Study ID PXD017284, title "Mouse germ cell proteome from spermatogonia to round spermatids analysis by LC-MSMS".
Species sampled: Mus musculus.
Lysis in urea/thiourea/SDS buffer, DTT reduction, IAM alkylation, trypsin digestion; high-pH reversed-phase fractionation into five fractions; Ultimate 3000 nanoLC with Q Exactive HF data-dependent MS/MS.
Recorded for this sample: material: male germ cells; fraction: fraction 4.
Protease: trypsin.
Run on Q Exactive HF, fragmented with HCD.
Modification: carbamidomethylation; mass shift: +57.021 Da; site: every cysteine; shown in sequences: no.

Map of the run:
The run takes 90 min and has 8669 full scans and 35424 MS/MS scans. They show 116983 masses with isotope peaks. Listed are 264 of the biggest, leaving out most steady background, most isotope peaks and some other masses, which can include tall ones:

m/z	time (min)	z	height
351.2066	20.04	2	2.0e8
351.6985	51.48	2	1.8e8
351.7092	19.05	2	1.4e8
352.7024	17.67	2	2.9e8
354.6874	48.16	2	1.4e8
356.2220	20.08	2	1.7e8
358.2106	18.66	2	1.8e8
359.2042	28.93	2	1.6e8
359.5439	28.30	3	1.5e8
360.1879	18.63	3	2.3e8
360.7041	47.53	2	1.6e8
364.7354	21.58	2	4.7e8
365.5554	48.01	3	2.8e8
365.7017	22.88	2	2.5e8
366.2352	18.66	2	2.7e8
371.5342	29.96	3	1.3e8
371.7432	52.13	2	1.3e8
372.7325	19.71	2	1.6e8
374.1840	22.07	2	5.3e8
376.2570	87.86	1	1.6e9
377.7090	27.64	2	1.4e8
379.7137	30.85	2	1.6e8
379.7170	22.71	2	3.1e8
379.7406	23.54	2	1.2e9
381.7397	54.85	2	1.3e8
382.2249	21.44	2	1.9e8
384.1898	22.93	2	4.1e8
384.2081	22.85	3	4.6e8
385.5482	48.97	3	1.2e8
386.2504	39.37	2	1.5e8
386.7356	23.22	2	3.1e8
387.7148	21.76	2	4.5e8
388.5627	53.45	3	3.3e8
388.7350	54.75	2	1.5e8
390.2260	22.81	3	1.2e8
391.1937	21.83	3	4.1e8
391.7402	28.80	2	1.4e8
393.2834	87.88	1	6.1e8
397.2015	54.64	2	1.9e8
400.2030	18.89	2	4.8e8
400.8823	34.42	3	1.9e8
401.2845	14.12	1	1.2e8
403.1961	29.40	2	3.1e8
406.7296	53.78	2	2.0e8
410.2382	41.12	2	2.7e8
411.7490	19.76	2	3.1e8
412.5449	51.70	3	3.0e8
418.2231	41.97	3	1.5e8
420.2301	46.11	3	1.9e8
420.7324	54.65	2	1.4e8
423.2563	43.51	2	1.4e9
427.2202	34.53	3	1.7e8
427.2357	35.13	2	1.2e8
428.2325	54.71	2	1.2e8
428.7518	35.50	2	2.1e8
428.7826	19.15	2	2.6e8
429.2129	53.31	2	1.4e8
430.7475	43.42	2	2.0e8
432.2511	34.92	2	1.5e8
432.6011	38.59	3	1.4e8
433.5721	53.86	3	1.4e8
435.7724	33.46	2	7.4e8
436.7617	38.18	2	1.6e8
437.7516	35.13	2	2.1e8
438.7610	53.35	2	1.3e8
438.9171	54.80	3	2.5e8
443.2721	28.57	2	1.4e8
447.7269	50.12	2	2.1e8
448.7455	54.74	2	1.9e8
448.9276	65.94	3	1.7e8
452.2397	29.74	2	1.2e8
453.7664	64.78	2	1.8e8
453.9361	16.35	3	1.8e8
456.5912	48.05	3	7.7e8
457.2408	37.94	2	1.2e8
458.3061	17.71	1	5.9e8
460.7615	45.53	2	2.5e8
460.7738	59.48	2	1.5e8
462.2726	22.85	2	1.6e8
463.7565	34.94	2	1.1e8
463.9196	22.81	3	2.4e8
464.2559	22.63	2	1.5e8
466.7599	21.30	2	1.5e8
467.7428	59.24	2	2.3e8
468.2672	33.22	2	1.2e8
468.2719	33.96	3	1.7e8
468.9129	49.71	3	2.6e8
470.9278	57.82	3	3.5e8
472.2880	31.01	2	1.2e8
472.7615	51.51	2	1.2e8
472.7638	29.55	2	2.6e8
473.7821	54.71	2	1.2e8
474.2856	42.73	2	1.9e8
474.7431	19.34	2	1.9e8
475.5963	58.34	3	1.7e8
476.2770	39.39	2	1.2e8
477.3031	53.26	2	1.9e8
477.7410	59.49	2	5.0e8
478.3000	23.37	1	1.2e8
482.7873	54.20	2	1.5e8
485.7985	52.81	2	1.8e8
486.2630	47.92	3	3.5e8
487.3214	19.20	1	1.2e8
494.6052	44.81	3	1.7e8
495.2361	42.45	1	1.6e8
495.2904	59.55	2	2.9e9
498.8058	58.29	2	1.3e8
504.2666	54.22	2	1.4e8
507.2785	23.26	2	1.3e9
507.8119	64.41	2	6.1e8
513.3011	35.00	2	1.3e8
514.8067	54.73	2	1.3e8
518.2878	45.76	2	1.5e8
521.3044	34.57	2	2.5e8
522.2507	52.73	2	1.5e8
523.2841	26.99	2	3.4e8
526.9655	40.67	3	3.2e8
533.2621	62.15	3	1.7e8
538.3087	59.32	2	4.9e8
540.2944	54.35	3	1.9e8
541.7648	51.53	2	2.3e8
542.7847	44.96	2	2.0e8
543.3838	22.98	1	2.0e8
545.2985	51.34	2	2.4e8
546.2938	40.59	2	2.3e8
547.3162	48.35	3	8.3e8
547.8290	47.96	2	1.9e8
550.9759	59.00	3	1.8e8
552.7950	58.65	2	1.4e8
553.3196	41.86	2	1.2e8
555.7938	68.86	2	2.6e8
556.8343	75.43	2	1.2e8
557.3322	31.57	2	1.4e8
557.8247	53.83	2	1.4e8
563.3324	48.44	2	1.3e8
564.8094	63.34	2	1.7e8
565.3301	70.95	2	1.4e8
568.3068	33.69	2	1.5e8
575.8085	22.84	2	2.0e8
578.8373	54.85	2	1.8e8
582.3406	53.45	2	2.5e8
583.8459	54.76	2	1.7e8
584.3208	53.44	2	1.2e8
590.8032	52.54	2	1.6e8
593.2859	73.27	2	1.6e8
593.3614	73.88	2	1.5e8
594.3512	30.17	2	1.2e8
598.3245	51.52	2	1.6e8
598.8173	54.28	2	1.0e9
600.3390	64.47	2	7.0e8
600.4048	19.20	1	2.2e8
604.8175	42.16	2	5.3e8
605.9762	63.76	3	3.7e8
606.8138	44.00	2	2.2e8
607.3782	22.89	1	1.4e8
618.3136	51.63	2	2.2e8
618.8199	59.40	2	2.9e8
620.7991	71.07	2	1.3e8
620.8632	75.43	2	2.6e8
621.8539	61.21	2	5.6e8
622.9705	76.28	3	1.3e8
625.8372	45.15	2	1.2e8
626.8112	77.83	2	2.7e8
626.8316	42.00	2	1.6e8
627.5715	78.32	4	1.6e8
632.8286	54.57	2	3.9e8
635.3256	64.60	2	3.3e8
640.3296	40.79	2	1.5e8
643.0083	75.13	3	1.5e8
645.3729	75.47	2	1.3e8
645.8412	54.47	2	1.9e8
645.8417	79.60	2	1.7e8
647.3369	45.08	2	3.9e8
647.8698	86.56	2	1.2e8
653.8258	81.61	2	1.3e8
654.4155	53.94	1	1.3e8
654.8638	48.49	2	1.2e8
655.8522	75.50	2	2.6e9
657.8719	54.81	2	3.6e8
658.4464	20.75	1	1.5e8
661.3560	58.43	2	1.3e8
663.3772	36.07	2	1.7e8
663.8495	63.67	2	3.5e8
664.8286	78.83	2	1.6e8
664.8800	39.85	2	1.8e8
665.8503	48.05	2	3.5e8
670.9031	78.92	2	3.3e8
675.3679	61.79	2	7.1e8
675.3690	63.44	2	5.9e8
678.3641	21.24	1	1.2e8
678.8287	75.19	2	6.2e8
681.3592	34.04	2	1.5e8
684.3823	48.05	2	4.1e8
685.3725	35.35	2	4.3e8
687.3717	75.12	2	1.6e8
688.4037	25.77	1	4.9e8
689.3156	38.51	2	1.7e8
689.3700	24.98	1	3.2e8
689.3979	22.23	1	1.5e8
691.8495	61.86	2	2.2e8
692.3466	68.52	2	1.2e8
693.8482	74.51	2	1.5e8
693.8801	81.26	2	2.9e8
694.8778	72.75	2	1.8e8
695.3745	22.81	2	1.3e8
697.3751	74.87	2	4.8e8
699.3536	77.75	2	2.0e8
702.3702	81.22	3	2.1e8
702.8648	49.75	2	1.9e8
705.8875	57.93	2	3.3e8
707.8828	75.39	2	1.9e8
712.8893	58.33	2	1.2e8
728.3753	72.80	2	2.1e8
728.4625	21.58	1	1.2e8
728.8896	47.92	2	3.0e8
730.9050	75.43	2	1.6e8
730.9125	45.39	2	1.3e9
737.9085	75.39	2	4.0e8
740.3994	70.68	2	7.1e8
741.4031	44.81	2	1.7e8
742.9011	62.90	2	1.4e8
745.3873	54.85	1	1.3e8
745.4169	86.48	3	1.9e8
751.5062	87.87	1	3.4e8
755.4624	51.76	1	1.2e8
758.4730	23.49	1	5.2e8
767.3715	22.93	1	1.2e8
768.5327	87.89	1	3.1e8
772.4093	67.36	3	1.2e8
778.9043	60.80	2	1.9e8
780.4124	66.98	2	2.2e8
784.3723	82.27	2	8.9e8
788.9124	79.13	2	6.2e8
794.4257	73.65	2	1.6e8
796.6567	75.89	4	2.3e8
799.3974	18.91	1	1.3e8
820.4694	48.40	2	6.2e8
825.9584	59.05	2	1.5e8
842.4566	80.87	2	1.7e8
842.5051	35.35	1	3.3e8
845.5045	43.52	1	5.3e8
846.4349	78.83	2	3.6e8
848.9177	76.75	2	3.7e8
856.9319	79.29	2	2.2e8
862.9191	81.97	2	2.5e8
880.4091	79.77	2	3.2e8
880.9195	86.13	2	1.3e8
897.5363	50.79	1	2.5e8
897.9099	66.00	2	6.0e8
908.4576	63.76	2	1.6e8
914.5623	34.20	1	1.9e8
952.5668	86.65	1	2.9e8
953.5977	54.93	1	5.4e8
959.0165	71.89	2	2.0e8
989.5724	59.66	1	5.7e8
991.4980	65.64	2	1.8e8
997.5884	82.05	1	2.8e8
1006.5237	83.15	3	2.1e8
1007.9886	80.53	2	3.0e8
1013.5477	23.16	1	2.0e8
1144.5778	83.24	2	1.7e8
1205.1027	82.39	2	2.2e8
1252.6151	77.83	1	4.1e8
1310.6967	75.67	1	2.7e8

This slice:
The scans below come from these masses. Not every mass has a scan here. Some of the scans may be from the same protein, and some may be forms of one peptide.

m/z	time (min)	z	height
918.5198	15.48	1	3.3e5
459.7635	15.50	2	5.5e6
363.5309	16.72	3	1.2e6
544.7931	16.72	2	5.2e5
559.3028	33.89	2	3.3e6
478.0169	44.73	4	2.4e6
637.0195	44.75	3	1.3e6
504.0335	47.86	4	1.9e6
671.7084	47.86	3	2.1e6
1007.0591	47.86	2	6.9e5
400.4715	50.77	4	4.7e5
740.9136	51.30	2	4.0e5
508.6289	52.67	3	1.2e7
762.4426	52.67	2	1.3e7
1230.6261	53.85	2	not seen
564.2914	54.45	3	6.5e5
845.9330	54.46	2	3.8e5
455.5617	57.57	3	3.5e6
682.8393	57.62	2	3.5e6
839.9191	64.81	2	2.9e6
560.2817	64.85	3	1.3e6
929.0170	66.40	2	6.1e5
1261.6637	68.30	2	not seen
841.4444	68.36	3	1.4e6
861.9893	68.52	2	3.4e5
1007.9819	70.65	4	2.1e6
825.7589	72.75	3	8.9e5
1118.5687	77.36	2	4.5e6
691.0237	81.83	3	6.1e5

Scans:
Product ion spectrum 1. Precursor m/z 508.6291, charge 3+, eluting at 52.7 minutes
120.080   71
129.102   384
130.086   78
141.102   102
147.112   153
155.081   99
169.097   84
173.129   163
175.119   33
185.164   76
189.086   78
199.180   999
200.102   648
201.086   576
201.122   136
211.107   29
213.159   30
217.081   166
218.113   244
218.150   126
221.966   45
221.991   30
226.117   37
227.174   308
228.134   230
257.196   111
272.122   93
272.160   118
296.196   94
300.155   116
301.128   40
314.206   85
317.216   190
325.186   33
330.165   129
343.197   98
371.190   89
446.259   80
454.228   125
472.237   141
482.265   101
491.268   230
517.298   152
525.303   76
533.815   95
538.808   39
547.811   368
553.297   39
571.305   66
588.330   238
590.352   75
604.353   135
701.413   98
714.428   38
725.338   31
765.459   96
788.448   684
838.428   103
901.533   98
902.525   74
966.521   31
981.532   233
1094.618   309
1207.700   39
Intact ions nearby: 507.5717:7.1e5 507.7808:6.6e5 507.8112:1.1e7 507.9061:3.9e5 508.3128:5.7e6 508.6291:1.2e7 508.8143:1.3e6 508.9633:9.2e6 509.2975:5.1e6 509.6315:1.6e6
Sequence: KKPAGPSVSELIVQA
P(correct): 90%
Protein: Histone H1.1 (H1-1, P43275)
Fragment assignments: {"y2": 218.11, "b2": 257.20, "b2++": 129.10, "b8": 765.46, "b10": 981.53, "b10++": 491.27, "b11": 1094.62, "b11++": 547.81, "b12": 1207.70, "b12++": 604.35, "y2-H2O": 200.10, "y2-NH3": 201.09, "y3-NH3": 300.16, "b7-NH3++": 325.19, "b10-H2O++": 482.27, "b11-H2O++": 538.81, "int. PAG": 226.12, "int. SEL": 330.17, "int. PSVS": 371.19}

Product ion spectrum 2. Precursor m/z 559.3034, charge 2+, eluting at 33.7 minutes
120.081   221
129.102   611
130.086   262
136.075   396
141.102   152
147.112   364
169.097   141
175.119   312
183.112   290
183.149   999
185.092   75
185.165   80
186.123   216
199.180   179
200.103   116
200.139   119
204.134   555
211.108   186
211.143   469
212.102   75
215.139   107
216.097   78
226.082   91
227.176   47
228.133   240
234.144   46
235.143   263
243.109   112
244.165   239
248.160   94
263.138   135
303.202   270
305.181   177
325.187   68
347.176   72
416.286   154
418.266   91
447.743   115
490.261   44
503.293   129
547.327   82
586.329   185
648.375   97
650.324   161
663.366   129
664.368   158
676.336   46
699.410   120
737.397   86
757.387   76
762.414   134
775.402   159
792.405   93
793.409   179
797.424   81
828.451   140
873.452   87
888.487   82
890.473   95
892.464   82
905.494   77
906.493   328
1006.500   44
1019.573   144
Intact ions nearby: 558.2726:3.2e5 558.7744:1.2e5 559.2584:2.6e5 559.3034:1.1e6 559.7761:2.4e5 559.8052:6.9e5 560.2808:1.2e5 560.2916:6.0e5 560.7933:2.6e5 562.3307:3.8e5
Sequence: LNQNTMLVGK
P(correct): 99%
Protein: Alpha/beta-tubulin-N-acetyltransferase 9 (Nat9, Q3UG98)
Fragment assignments: {"y1": 147.11, "y2": 204.13, "y3": 303.20, "y4": 416.29, "y5": 547.33, "y6": 648.38, "y7": 762.41, "y8": 890.47, "b2": 228.13, "y1-H2O": 129.10, "y1-NH3": 130.09, "y2-H2O": 186.12, "y8-NH3": 873.45, "b2-NH3": 211.11, "a2": 200.14}

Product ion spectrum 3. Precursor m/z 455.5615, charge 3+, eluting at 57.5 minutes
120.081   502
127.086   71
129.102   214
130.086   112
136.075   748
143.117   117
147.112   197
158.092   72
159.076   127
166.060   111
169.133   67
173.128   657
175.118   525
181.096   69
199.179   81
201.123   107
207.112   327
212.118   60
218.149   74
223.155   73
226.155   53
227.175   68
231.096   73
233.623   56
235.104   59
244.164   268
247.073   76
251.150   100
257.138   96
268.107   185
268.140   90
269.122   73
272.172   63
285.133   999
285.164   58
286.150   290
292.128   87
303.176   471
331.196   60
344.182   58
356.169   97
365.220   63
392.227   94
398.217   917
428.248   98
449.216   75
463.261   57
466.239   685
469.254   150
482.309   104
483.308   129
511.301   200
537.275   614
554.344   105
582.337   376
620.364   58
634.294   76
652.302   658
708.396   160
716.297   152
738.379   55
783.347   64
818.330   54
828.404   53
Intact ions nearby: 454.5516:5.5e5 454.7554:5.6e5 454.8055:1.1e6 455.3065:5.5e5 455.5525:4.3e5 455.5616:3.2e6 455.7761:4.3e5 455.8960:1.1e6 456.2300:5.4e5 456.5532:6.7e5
Sequence: FHLIAMDAYQR
P(correct): 99%
Protein: Protein FRA10AC1 homolog (Fra10ac1, Q8BP78)
Fragment assignments: {"y1": 175.12, "y2": 303.18, "y3": 466.24, "y3++": 233.62, "y4": 537.28, "y5": 652.30, "y6": 783.35, "b2": 285.13, "b3": 398.22, "b4": 511.30, "b5": 582.34, "b7": 828.40, "y1-NH3": 158.09, "y2-H2O": 285.16, "y2-NH3": 286.15, "y3-NH3": 449.22, "y5-H2O": 634.29, "a2": 257.14, "a4": 483.31, "a5": 554.34, "int. LI-CO": 199.18, "int. HL-CO": 223.16, "int. LI": 227.18, "int. MD": 247.07, "int. HL": 251.15, "int. YQ": 292.13, "imm F": 120.08, "imm Y": 136.08}

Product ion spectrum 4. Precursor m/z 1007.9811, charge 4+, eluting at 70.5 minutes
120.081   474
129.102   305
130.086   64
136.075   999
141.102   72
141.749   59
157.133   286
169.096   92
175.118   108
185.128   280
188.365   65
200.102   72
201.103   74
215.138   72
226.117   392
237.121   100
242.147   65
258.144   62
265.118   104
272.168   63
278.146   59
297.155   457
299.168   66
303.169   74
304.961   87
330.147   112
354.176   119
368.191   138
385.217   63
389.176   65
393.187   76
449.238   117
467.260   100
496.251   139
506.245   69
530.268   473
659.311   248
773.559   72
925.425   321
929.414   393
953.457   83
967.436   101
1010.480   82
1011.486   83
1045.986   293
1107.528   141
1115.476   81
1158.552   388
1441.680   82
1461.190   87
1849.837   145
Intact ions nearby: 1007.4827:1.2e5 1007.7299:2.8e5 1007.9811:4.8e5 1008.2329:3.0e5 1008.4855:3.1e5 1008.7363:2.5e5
Sequence: AIYTPAQAQYPMTGFAPQAGLPSHSVQVADHFDGNSPR with an M+2 precursor
P(correct): 90%
Protein: AP2 associated kinase 1 (Aak1, A0A571BEI2)
Fragment assignments: {"y1": 175.12, "y2": 272.17, "y4++": 237.12, "y5": 530.27, "y8": 929.41, "y10": 1115.48, "y13": 1441.68, "y17": 1849.84, "y17++": 925.43, "y19++": 1010.48, "y20++": 1045.99, "y22++": 1158.55, "b2": 185.13, "b4": 449.24, "b10": 1107.53, "a2": 157.13, "int. PA-CO": 141.10, "int. PA": 169.10, "int. AQ": 200.10, "int. PQ": 226.12, "int. AGL": 242.15, "int. YT": 265.12, "int. PAQ": 297.16, "int. QVA": 299.17, "int. PMT": 330.15, "int. PQAG": 354.18, "int. PAQA": 368.19, "int. QYP": 389.18, "int. PQAGL": 467.26, "int. PAQAQ": 496.25, "int. PAQAQY": 659.31, "imm F": 120.08, "imm Y": 136.08}

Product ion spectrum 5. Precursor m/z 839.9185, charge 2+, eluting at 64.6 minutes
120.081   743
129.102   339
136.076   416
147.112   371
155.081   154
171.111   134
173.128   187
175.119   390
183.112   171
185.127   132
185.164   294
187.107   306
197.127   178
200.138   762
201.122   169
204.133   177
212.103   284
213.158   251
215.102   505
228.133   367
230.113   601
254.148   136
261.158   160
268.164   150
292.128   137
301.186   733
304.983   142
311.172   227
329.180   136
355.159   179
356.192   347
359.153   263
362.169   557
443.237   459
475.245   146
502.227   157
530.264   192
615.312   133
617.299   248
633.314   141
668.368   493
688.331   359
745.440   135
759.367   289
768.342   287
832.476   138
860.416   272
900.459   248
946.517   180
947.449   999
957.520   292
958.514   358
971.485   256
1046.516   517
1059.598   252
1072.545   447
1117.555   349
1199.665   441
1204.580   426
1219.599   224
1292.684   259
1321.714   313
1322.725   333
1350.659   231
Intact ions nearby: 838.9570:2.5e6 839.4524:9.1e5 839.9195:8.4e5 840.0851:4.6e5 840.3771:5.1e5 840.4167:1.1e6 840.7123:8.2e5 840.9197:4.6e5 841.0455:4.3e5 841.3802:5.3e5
Sequence: DVFLSAVSTAASSPGNR
P(correct): 99%
Protein: Tudor domain-containing protein 7 (Tdrd7, Q8K1H1)
Fragment assignments: {"y1": 175.12, "y4": 443.24, "y5": 530.26, "y6": 617.30, "y7": 688.33, "y8": 759.37, "y9": 860.42, "y10": 947.45, "y11": 1046.52, "y12": 1117.56, "y13": 1204.58, "b2": 215.10, "b3": 362.17, "b4": 475.25, "b6": 633.31, "b6-H2O": 615.31, "a2": 187.11, "int. AAS-H2O": 212.10, "int. AAS": 230.11, "imm F": 120.08}

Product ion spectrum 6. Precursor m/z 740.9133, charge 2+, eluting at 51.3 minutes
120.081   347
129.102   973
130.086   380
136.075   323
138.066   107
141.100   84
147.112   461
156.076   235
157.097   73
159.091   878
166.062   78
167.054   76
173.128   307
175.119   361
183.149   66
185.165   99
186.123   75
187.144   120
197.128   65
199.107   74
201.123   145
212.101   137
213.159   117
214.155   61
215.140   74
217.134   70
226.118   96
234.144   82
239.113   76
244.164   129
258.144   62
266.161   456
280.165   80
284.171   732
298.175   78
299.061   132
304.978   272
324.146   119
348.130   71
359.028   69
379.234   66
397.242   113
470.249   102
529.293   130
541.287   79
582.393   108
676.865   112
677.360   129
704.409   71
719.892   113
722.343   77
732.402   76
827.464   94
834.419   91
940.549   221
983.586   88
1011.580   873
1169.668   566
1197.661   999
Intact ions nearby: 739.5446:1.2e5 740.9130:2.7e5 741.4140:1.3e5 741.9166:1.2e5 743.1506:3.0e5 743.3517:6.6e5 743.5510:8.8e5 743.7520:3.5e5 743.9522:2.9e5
Sequence: TVLRDEIIAWHK
P(correct): 99%
Protein: Transformation/transcription domain-associated protein (Trrap, Q80YV3)
Fragment assignments: {"y1": 147.11, "y2": 284.17, "y3": 470.25, "y4": 541.29, "b2": 201.12, "b7": 827.46, "b8": 940.55, "b9": 1011.58, "b10": 1197.66, "y1-H2O": 129.10, "y1-NH3": 130.09, "y2-H2O": 266.16, "a2": 173.13, "a9": 983.59, "a10": 1169.67, "precursor-NH3++": 732.40, "int. VL-CO": 185.17, "int. VL": 213.16, "int. WH": 324.15, "imm W": 159.09}

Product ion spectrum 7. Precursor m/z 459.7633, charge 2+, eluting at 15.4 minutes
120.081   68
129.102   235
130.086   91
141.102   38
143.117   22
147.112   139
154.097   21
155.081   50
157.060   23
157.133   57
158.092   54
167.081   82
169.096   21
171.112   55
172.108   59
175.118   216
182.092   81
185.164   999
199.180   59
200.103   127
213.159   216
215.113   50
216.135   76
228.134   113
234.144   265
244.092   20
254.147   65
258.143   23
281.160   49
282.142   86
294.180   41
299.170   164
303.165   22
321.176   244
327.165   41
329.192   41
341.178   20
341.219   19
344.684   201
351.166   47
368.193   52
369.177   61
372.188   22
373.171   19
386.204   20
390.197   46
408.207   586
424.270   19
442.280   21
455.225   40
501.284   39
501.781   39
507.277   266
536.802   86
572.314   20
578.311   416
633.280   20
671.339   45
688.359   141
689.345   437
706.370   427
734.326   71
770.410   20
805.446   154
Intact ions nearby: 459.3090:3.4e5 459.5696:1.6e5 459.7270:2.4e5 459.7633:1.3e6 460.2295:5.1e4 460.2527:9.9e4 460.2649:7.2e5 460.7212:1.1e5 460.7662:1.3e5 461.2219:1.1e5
Sequence: IVQAVSSSK
P(correct): 99%
Protein: Histone H1.1 (H1-1, P43275)
Fragment assignments: {"y1": 147.11, "y2": 234.14, "y3": 321.18, "y4": 408.21, "y5": 507.28, "y6": 578.31, "y7": 706.37, "y8": 805.45, "b2": 213.16, "b3": 341.22, "y1-H2O": 129.10, "y1-NH3": 130.09, "y2-H2O": 216.14, "y3-H2O": 303.17, "y4-H2O": 390.20, "y7-H2O": 688.36, "y7-NH3": 689.35, "y7-H2O++": 344.68, "a2": 185.16, "int. AV-CO": 143.12, "int. AV": 171.11, "int. QA-CO": 172.11, "int. QA": 200.10, "int. VQ": 228.13, "int. AVS": 258.14, "int. VQA": 299.17, "int. QAVS": 386.20}

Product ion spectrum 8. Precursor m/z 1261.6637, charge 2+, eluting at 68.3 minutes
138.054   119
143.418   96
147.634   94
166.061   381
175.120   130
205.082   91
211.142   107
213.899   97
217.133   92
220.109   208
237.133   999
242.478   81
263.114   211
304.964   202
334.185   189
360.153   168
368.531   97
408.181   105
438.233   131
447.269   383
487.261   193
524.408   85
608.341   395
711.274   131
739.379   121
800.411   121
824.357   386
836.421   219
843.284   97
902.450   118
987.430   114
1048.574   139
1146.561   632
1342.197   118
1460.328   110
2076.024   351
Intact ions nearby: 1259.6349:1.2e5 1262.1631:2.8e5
Sequence: VHPIPLESGGSSDVVLVSYVPSQR
P(correct): 90%
Protein: SH2B adapter protein 1 (Sh2b1, Q91ZM2)
Fragment assignments: {"y1": 175.12, "y4": 487.26, "y7": 836.42, "y9": 1048.57, "b2": 237.13, "b3": 334.19, "b4": 447.27}

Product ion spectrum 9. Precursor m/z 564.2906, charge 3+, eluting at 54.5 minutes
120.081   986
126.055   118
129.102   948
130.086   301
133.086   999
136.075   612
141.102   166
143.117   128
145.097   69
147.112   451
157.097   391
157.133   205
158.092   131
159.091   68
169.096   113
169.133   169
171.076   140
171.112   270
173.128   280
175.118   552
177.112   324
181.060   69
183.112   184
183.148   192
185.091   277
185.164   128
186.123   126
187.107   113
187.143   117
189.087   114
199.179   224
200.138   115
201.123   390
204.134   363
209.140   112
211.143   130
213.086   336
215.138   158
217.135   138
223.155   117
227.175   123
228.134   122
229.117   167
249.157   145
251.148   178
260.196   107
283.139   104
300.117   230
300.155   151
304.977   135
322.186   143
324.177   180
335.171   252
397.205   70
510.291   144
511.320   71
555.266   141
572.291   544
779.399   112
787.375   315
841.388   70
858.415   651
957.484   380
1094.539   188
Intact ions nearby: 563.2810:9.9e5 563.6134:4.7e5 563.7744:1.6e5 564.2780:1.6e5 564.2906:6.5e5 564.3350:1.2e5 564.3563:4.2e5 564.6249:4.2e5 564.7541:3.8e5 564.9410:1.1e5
Sequence: SPDIALHVASQPWNR
P(correct): 99%
Protein: Meiosis inhibitor protein 1 (Mei1, Q9D4I2)
Fragment assignments: {"y1": 175.12, "y4": 572.29, "y6": 787.38, "y7": 858.42, "y8": 957.48, "y9": 1094.54, "b2": 185.09, "b3": 300.12, "y1-NH3": 158.09, "y4-NH3": 555.27, "y7-NH3": 841.39, "a2": 157.10, "int. DIA": 300.16, "int. ALH": 322.19, "int. PDIA": 397.21, "int. PDIAL": 510.29, "imm W": 159.09}

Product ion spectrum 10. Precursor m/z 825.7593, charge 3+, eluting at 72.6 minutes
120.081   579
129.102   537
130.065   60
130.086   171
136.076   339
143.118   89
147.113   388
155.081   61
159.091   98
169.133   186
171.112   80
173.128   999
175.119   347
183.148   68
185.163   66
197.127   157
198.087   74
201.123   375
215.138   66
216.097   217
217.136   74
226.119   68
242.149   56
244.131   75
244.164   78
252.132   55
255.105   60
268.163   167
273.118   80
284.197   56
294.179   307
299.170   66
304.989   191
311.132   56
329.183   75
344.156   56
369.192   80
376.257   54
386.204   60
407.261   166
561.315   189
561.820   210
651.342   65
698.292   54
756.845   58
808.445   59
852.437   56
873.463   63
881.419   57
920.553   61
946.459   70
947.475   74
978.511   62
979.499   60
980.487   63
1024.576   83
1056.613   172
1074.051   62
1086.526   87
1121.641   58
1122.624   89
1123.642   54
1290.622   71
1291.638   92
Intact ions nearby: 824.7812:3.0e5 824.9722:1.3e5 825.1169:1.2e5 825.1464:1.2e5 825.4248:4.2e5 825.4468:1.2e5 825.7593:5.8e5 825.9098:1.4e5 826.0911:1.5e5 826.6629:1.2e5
Sequence: SLQGSQQMTNTELHTQGLLLFK with an M+1 precursor
P(correct): 90%
Protein: Meiosis inhibitor protein 1 (Mei1, Q9D4I2)
Fragment assignments: {"y1": 147.11, "y2": 294.18, "y3": 407.26, "y9": 1056.61, "y15++": 873.46, "b2": 201.12, "b3": 329.18, "b4": 386.20, "y1-H2O": 129.10, "y1-NH3": 130.09, "a2": 173.13, "int. QGS": 273.12, "int. GLL": 284.20, "int. LQG": 299.17, "int. SQQ": 344.16, "imm F": 120.08}

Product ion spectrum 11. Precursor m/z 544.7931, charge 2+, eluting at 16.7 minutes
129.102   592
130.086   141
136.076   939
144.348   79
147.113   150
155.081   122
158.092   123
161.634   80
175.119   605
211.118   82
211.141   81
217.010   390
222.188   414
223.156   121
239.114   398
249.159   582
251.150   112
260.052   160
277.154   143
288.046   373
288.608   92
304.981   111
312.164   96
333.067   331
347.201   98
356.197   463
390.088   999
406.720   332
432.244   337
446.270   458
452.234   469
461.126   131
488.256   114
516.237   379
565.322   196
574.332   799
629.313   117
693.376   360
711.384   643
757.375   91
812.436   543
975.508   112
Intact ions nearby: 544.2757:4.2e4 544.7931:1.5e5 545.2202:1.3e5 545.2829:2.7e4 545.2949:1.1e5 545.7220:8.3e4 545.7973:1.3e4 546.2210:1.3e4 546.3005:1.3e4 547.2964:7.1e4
Sequence: LYTHQVATR
P(correct): 99%
Protein: Cyclin-dependent kinase 20 (Cdk20, Q9JHU3)
Fragment assignments: {"y1": 175.12, "y3": 347.20, "y4": 446.27, "y5": 574.33, "y6": 711.38, "y6++": 356.20, "y7": 812.44, "y7++": 406.72, "y8": 975.51, "y8++": 488.26, "b2": 277.15, "y1-NH3": 158.09, "y6-H2O": 693.38, "a2": 249.16, "int. TH-CO": 211.12, "int. TH": 239.11, "imm Y": 136.08}

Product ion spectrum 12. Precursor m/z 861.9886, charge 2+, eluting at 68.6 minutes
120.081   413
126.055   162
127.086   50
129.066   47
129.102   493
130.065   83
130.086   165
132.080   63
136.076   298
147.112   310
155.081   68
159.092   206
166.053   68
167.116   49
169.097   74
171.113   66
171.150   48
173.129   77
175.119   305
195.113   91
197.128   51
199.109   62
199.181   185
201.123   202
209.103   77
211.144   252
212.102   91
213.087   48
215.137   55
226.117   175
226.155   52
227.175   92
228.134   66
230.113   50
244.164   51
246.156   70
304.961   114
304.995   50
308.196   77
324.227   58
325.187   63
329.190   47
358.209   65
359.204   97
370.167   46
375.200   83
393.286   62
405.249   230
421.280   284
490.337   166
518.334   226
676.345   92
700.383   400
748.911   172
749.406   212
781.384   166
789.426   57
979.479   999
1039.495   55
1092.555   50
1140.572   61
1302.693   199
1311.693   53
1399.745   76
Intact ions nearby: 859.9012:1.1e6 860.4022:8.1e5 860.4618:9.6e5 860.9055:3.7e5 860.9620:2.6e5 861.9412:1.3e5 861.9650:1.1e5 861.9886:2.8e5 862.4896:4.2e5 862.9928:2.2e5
Sequence: ILPPPLIPTPPPDEAR
P(correct): 99%
Protein: Sorting nexin-15 (Snx15, Q91WE1)
Fragment assignments: {"y1": 175.12, "y2": 246.16, "y3": 375.20, "y7": 781.38, "y9": 979.48, "y10": 1092.56, "y12": 1302.69, "y13": 1399.75, "y13++": 700.38, "y14++": 748.91, "b2": 227.18, "b3": 324.23, "b4": 421.28, "b5": 518.33, "a2": 199.18, "a4": 393.29, "a5": 490.34, "int. LPP": 308.20, "int. LPPP": 405.25, "y14++ isotope": 749.41}

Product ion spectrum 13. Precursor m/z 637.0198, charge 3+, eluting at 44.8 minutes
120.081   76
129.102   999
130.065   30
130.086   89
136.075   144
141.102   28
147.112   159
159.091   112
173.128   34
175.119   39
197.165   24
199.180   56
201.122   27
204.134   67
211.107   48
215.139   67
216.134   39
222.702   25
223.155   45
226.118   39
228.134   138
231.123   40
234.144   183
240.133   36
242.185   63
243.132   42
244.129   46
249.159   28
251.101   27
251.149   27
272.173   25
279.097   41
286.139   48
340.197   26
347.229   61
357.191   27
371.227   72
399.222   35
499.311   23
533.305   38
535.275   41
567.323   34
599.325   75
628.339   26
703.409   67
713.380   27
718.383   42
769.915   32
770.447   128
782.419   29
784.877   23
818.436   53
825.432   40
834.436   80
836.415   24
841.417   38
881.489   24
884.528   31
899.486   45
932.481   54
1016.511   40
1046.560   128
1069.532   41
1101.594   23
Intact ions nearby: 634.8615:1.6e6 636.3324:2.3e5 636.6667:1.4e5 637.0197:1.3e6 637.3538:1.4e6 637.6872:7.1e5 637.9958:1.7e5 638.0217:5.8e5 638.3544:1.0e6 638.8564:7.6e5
Sequence: IKEILDKHNN(deam)GIWISK
P(correct): 98%
Protein: Tudor domain-containing protein 7 (Tdrd7, Q8K1H1)
Fragment assignments: {"y1": 147.11, "y2": 234.14, "y3": 347.23, "y4": 533.31, "y6": 703.41, "y7": 818.44, "y8": 932.48, "y9": 1069.53, "y9++": 535.28, "y10++": 599.33, "y12++": 713.38, "y13++": 769.92, "y14++": 834.44, "b2": 242.19, "b3": 371.23, "y1-H2O": 129.10, "y1-NH3": 130.09, "y2-H2O": 216.13, "y14-H2O++": 825.43, "int. N(deam)GI": 286.14, "int. GIW": 357.19, "imm W": 159.09}

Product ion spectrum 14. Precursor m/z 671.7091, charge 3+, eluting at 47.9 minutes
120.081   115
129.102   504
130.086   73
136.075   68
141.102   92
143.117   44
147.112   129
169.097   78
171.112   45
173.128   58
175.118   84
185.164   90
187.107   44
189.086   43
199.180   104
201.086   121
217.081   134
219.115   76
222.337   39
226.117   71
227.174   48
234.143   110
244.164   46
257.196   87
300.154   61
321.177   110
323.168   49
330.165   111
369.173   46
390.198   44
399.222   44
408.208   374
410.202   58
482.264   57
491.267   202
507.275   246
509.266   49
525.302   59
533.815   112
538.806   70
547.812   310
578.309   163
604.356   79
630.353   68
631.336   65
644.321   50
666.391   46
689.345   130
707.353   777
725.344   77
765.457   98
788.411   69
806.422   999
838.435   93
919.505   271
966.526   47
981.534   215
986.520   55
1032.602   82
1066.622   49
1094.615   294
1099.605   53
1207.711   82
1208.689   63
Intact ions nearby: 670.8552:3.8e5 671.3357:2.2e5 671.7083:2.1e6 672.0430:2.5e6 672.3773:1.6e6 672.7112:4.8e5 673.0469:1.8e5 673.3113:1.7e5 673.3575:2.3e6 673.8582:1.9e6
Compared with scan 1, this peptide measures about 489.24 Da heavier. Recurring here: scan 1's b2++, b8, b10, b10++, b11, b11++, b12 and b12++. Shifted by that mass: scan 1's y2 to 707.35 (y7 here).
Sequence: KKPAGPSVSELIVQ(deam)AVSSSK
P(correct): 99%
Protein: Histone H1.1 (H1-1, P43275)
Fragment assignments: {"y1": 147.11, "y2": 234.14, "y3": 321.18, "y4": 408.21, "y5": 507.28, "y6": 578.31, "y7": 707.35, "y8": 806.42, "y9": 919.51, "b2": 257.20, "b2++": 129.10, "b7": 666.39, "b8": 765.46, "b10": 981.53, "b10++": 491.27, "b11": 1094.62, "b11++": 547.81, "b12": 1207.71, "b12++": 604.36, "y1-NH3": 130.09, "y4-H2O": 390.20, "y7-H2O": 689.35, "y8-H2O": 788.41, "b10-H2O++": 482.26, "b11-H2O++": 538.81, "a11": 1066.62, "int. PA-CO": 141.10, "int. AV-CO": 143.12, "int. PA": 169.10, "int. AV": 171.11, "int. SV": 187.11, "int. SE-CO": 189.09, "int. LI-CO": 199.18, "int. Q(deam)A": 201.09, "int. SE": 217.08, "int. PAG": 226.12, "int. LI": 227.17, "int. VQ(deam)A": 300.15, "int. PAGP": 323.17, "int. SEL": 330.17, "int. VQ(deam)AV": 399.22, "int. PAGPS": 410.20}

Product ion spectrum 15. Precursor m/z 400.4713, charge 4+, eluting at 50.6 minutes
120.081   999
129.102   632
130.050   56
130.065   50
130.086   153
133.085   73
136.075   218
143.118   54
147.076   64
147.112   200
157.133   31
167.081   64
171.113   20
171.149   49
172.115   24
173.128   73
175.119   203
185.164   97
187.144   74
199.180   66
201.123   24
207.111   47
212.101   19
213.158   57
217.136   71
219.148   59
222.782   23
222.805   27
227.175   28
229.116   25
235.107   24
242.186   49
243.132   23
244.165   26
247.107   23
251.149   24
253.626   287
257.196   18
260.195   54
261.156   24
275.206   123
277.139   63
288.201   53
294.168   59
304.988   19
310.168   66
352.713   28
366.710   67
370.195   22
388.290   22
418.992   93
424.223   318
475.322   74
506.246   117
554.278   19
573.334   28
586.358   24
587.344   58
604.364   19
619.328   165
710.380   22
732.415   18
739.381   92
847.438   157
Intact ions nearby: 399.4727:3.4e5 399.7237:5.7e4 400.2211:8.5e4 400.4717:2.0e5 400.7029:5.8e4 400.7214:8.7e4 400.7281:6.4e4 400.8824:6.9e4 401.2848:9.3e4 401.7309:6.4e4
Sequence: HRPDLLDFESLKK with an M+1 precursor
P(correct): 90%
Fragment assignments: {"y1": 147.11, "y2": 275.21, "y3": 388.29, "y4": 475.32, "y5": 604.36, "y6+++": 251.15, "b2": 294.17, "b4": 506.25, "b4++": 253.63, "b5": 619.33, "b5++": 310.17, "b5+++": 207.11, "b6": 732.42, "b6++": 366.71, "b7": 847.44, "b7++": 424.22, "y1-H2O": 129.10, "y1-NH3": 130.09, "y2-H2O": 257.20, "y5-H2O": 586.36, "b2-NH3": 277.14, "int. SL-CO": 173.13, "int. LL-CO": 199.18, "int. SL": 201.12, "int. LL": 227.18, "int. DL": 229.12, "int. LK": 242.19, "int. PDLLD": 554.28, "imm F": 120.08}

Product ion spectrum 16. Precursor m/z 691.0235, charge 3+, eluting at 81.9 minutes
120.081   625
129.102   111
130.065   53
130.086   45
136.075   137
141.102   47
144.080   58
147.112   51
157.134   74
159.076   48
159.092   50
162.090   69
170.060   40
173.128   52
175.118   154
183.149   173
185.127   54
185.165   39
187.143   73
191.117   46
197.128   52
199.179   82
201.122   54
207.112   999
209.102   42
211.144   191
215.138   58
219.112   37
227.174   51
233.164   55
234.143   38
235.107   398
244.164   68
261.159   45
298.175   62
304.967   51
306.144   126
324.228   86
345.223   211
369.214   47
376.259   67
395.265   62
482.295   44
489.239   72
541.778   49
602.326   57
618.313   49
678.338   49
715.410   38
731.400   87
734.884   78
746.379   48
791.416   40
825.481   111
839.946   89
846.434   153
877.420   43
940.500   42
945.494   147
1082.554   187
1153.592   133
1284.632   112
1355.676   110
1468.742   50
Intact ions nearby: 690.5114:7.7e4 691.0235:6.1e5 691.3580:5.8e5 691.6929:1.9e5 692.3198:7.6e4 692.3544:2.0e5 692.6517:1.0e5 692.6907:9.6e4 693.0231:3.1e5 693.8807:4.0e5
Sequence: SFASPLLAMAHVDLTGDGLR
P(correct): 99%
Protein: KICSTOR complex protein kaptin (Kptn, Q8VCX6)
Fragment assignments: {"y1": 175.12, "y3": 345.22, "y6": 618.31, "y7": 731.40, "y8": 846.43, "y9": 945.49, "y10": 1082.55, "y10++": 541.78, "y11": 1153.59, "y12": 1284.63, "y13": 1355.68, "y13++": 678.34, "y14": 1468.74, "y14++": 734.88, "y15++": 791.42, "y16++": 839.95, "b2": 235.11, "b3": 306.14, "a2": 207.11, "int. LA-CO": 157.13, "int. AS": 159.08, "int. PL-CO": 183.15, "int. LA": 185.13, "int. LT-CO": 187.14, "int. FA-CO": 191.12, "int. LT-H2O": 197.13, "int. LL-CO": 199.18, "int. AH": 209.10, "int. PL": 211.14, "int. LT": 215.14, "int. FA": 219.11, "int. LL": 227.17, "int. SPL": 298.18, "int. PLL": 324.23, "int. ASPL": 369.21, "int. PLLA": 395.27, "imm F": 120.08}

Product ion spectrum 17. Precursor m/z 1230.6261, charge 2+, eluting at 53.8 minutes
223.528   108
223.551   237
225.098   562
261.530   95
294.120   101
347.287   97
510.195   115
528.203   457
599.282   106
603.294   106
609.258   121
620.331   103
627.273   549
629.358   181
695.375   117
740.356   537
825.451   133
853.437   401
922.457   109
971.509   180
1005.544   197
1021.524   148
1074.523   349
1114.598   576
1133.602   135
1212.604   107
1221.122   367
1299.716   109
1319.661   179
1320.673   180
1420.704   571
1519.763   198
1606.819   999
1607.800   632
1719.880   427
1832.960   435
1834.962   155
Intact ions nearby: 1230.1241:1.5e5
Sequence: HSSTDVLLSVTGEQYGRPISGQK with an M+1 precursor
P(correct): 99%
Protein: Stromal cell-derived factor 2 (Sdf2, Q9DCT5)
Fragment assignments: {"y6": 629.36, "y9": 1005.54, "y10": 1133.60, "y12": 1319.66, "y13": 1420.70, "y14": 1519.76, "y15": 1606.82, "y16": 1719.88, "y17": 1832.96, "b2": 225.10, "b5": 528.20, "b6": 627.27, "b7": 740.36, "b8": 853.44, "y8-NH3": 825.45, "b3-H2O": 294.12, "b5-H2O": 510.20, "b6-H2O": 609.26, "b9-H2O": 922.46, "b10-H2O": 1021.52, "precursor-H2O++": 1221.12, "y12 isotope": 1320.67}

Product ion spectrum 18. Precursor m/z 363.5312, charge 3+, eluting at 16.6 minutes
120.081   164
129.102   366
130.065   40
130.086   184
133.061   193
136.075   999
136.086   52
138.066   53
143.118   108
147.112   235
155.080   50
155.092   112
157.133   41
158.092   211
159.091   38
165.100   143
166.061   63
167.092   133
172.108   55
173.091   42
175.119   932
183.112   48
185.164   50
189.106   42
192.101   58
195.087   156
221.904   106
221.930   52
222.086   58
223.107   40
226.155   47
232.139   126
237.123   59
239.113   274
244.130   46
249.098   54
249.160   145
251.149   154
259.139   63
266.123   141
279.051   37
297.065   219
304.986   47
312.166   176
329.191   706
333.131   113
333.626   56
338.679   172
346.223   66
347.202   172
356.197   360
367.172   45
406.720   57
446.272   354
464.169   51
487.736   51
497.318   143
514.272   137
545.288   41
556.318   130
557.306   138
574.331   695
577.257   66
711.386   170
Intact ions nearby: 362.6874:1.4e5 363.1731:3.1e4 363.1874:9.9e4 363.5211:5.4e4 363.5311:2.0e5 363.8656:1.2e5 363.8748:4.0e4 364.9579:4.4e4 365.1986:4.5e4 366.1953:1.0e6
Same neutral mass as scan 11, at another charge and at about the same time. The peaks in common include scan 11's y1, y3, y4, y5, y6, y6++ and y7++.
Sequence: LYTHQVATR
P(correct): 99%
Protein: Cyclin-dependent kinase 20 (Cdk20, Q9JHU3)
Fragment assignments: {"y1": 175.12, "y3": 347.20, "y4": 446.27, "y5": 574.33, "y6": 711.39, "y6++": 356.20, "y7++": 406.72, "y1-NH3": 158.09, "y3-H2O": 329.19, "y3-H2O++": 165.10, "y5-H2O": 556.32, "y5-NH3": 557.31, "b2-H2O": 259.14, "a2": 249.16, "int. AT-H2O": 155.08, "int. AT": 173.09, "int. TH": 239.11, "int. HQ": 266.12, "int. THQ": 367.17, "imm Y": 136.08}

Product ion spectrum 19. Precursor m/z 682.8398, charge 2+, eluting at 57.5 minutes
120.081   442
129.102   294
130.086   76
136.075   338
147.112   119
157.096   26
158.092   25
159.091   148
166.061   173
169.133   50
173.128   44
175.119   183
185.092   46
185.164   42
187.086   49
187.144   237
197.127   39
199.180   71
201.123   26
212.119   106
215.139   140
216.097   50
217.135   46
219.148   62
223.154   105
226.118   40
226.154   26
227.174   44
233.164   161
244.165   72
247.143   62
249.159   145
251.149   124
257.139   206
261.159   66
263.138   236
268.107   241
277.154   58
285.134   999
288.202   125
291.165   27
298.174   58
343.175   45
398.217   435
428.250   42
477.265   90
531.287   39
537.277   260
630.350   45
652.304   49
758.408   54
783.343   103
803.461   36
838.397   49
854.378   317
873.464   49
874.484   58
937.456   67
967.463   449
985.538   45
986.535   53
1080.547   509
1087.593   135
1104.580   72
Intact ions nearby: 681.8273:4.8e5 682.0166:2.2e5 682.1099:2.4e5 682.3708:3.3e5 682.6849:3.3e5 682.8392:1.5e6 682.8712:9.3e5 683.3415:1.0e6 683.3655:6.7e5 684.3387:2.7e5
Same neutral mass as scan 3, at another charge and at about the same time. Shared peaks include that scan's b2, b3, y1, y4, y5 and y6.
Sequence: FHLIAMDAYQR
P(correct): 99%
Protein: Protein FRA10AC1 homolog (Fra10ac1, Q8BP78)
Fragment assignments: {"y1": 175.12, "y4": 537.28, "y5": 652.30, "y6": 783.34, "y7": 854.38, "y8": 967.46, "y9": 1080.55, "b2": 285.13, "b3": 398.22, "y1-NH3": 158.09, "a2": 257.14, "int. LI-CO": 199.18, "int. HL-CO": 223.15, "int. LI": 227.17, "int. HL": 251.15, "imm F": 120.08, "imm Y": 136.08}

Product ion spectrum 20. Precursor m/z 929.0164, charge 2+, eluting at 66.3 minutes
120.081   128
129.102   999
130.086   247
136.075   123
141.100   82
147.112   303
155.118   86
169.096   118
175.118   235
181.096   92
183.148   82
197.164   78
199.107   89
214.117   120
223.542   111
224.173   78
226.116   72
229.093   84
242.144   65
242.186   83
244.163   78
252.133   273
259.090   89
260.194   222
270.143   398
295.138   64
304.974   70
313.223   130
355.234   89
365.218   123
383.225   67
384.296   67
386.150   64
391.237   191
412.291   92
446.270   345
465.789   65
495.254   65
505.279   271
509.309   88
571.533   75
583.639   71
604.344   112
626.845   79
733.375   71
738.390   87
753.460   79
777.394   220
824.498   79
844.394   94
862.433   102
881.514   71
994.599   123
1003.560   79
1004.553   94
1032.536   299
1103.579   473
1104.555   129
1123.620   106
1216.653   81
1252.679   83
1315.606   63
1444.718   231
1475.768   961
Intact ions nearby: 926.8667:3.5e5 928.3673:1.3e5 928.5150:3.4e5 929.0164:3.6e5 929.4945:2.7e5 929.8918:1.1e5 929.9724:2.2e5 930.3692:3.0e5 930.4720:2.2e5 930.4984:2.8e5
Sequence: KLAVNNIAGIEEVNMIK with an M+1 precursor
P(correct): 99%
Protein: Transcription factor BTF3 homolog 4 (Btf3l4, Q9CQH7)
Fragment assignments: {"y1": 147.11, "y2": 260.19, "y3": 391.24, "y4": 505.28, "y5": 604.34, "y7": 862.43, "y9": 1032.54, "y10": 1103.58, "y11": 1216.65, "b2": 242.19, "b3": 313.22, "b4": 412.29, "b7": 753.46, "b8": 824.50, "b9": 881.51, "b10": 994.60, "b12": 1252.68, "b12++": 626.85, "y1-H2O": 129.10, "y1-NH3": 130.09, "b2-H2O": 224.17, "b5-NH3": 509.31, "a4": 384.30, "int. IAGI": 355.23}

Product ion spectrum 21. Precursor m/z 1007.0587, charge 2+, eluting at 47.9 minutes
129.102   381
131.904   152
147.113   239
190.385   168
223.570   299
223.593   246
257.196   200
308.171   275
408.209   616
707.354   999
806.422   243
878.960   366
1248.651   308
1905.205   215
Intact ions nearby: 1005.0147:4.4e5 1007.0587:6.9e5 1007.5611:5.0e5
Same neutral mass as scan 14, in a different charge state and at about the same time. Recurring here: scan 14's b2, y1, y4, y7 and y8.
Sequence: KKPAGPSVSELIVQ(deam)AVSSSK
P(correct): 85%
Protein: Histone H1.1 (H1-1, P43275)
Fragment assignments: {"y1": 147.11, "y4": 408.21, "y7": 707.35, "y8": 806.42, "y12": 1248.65, "y18++": 878.96, "b2": 257.20, "y1-H2O": 129.10}

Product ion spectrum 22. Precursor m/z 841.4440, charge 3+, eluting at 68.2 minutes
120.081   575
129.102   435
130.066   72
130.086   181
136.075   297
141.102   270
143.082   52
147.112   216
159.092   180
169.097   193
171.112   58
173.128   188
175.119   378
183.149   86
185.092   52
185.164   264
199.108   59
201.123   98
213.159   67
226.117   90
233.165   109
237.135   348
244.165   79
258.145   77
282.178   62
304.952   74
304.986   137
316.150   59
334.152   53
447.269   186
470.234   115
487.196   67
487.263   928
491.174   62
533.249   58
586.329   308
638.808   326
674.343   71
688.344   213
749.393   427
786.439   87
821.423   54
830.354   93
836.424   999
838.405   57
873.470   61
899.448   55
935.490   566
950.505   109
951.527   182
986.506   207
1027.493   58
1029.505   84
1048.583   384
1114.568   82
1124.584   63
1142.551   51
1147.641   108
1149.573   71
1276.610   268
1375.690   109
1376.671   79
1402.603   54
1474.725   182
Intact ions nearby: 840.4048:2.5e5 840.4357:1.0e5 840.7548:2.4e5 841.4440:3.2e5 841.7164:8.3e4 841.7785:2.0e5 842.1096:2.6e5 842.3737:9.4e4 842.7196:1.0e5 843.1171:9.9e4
The same neutral mass as scan 8, in a different charge state and at about the same time. Recurring here: scan 8's b2, b4, y1, y4, y7 and y9.
Sequence: VHPIPLESGGSSDVVLVSYVPSQR
P(correct): 99%
Protein: SH2B adapter protein 1 (Sh2b1, Q91ZM2)
Fragment assignments: {"y1": 175.12, "y4": 487.26, "y5": 586.33, "y6": 749.39, "y7": 836.42, "y8": 935.49, "y9": 1048.58, "y10": 1147.64, "b2": 237.14, "b4": 447.27, "b7": 786.44, "b8": 873.47, "b13": 1276.61, "b13++": 638.81, "b14": 1375.69, "b14++": 688.34, "b15": 1474.73, "y4-NH3": 470.23, "int. PS": 185.09, "int. VL-CO": 185.16, "int. VL": 213.16, "imm Y": 136.08}

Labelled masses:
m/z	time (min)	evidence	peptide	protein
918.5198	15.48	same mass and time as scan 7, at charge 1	IVQAVSSSK	H1-1
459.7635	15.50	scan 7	IVQAVSSSK	H1-1
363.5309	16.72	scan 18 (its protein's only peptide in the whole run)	LYTHQVATR	Cdk20 (rests on one peptide)
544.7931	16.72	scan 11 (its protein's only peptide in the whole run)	LYTHQVATR	Cdk20 (rests on one peptide)
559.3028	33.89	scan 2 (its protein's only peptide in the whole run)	LNQNTMLVGK	Nat9 (rests on one peptide)
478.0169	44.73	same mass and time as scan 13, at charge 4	IKEILDKHNN(deam)GIWISK	Tdrd7
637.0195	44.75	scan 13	IKEILDKHNN(deam)GIWISK	Tdrd7
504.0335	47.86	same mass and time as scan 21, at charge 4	KKPAGPSVSELIVQ(deam)AVSSSK	H1-1
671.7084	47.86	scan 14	KKPAGPSVSELIVQ(deam)AVSSSK	H1-1
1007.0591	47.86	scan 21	KKPAGPSVSELIVQ(deam)AVSSSK	H1-1
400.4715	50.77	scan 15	HRPDLLDFESLKK with an M+1 precursor	-
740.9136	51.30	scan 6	TVLRDEIIAWHK	Trrap
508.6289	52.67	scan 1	KKPAGPSVSELIVQA	H1-1
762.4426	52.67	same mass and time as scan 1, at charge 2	KKPAGPSVSELIVQA	H1-1
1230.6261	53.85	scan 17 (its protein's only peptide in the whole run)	HSSTDVLLSVTGEQYGRPISGQK with an M+1 precursor	Sdf2 (rests on one peptide)
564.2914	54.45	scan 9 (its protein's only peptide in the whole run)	SPDIALHVASQPWNR	Mei1 (rests on one peptide)
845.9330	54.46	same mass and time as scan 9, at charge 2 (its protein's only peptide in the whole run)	SPDIALHVASQPWNR	Mei1 (rests on one peptide)
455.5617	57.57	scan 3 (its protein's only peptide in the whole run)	FHLIAMDAYQR	Fra10ac1 (rests on one peptide)
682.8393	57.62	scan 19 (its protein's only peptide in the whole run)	FHLIAMDAYQR	Fra10ac1 (rests on one peptide)
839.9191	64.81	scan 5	DVFLSAVSTAASSPGNR	Tdrd7
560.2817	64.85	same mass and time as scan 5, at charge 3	DVFLSAVSTAASSPGNR	Tdrd7
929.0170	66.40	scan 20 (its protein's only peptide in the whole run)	KLAVNNIAGIEEVNMIK with an M+1 precursor	Btf3l4 (rests on one peptide)
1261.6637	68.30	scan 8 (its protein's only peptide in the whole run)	VHPIPLESGGSSDVVLVSYVPSQR	Sh2b1 (rests on one peptide)
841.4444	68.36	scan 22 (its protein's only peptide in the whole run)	VHPIPLESGGSSDVVLVSYVPSQR	Sh2b1 (rests on one peptide)
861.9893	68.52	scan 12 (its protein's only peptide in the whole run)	ILPPPLIPTPPPDEAR	Snx15 (rests on one peptide)
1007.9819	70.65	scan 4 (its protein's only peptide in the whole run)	AIYTPAQAQYPMTGFAPQAGLPSHSVQVADHFDGNSPR with an M+2 precursor	Aak1 (rests on one peptide)
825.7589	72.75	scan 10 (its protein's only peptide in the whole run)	SLQGSQQMTNTELHTQGLLLFK with an M+1 precursor	Mei1 (rests on one peptide)
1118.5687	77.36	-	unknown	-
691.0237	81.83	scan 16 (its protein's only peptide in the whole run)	SFASPLLAMAHVDLTGDGLR	Kptn (rests on one peptide)

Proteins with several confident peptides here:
- Scans 1, 7, 14 and 21: 3 peptides of Histone H1.1 (H1-1, P43275). These scans cover residues 35-54 of its 213 residues.
- Scans 5 and 13: 2 peptides of Tudor domain-containing protein 7 (Tdrd7, Q8K1H1). These scans cover residues 230-245 and 835-851 of its 1086 residues.
- Scans 9 and 10: 2 peptides of Meiosis inhibitor protein 1 (Mei1, Q9D4I2). These scans cover residues 368-389 and 1133-1147 of its 1268 residues.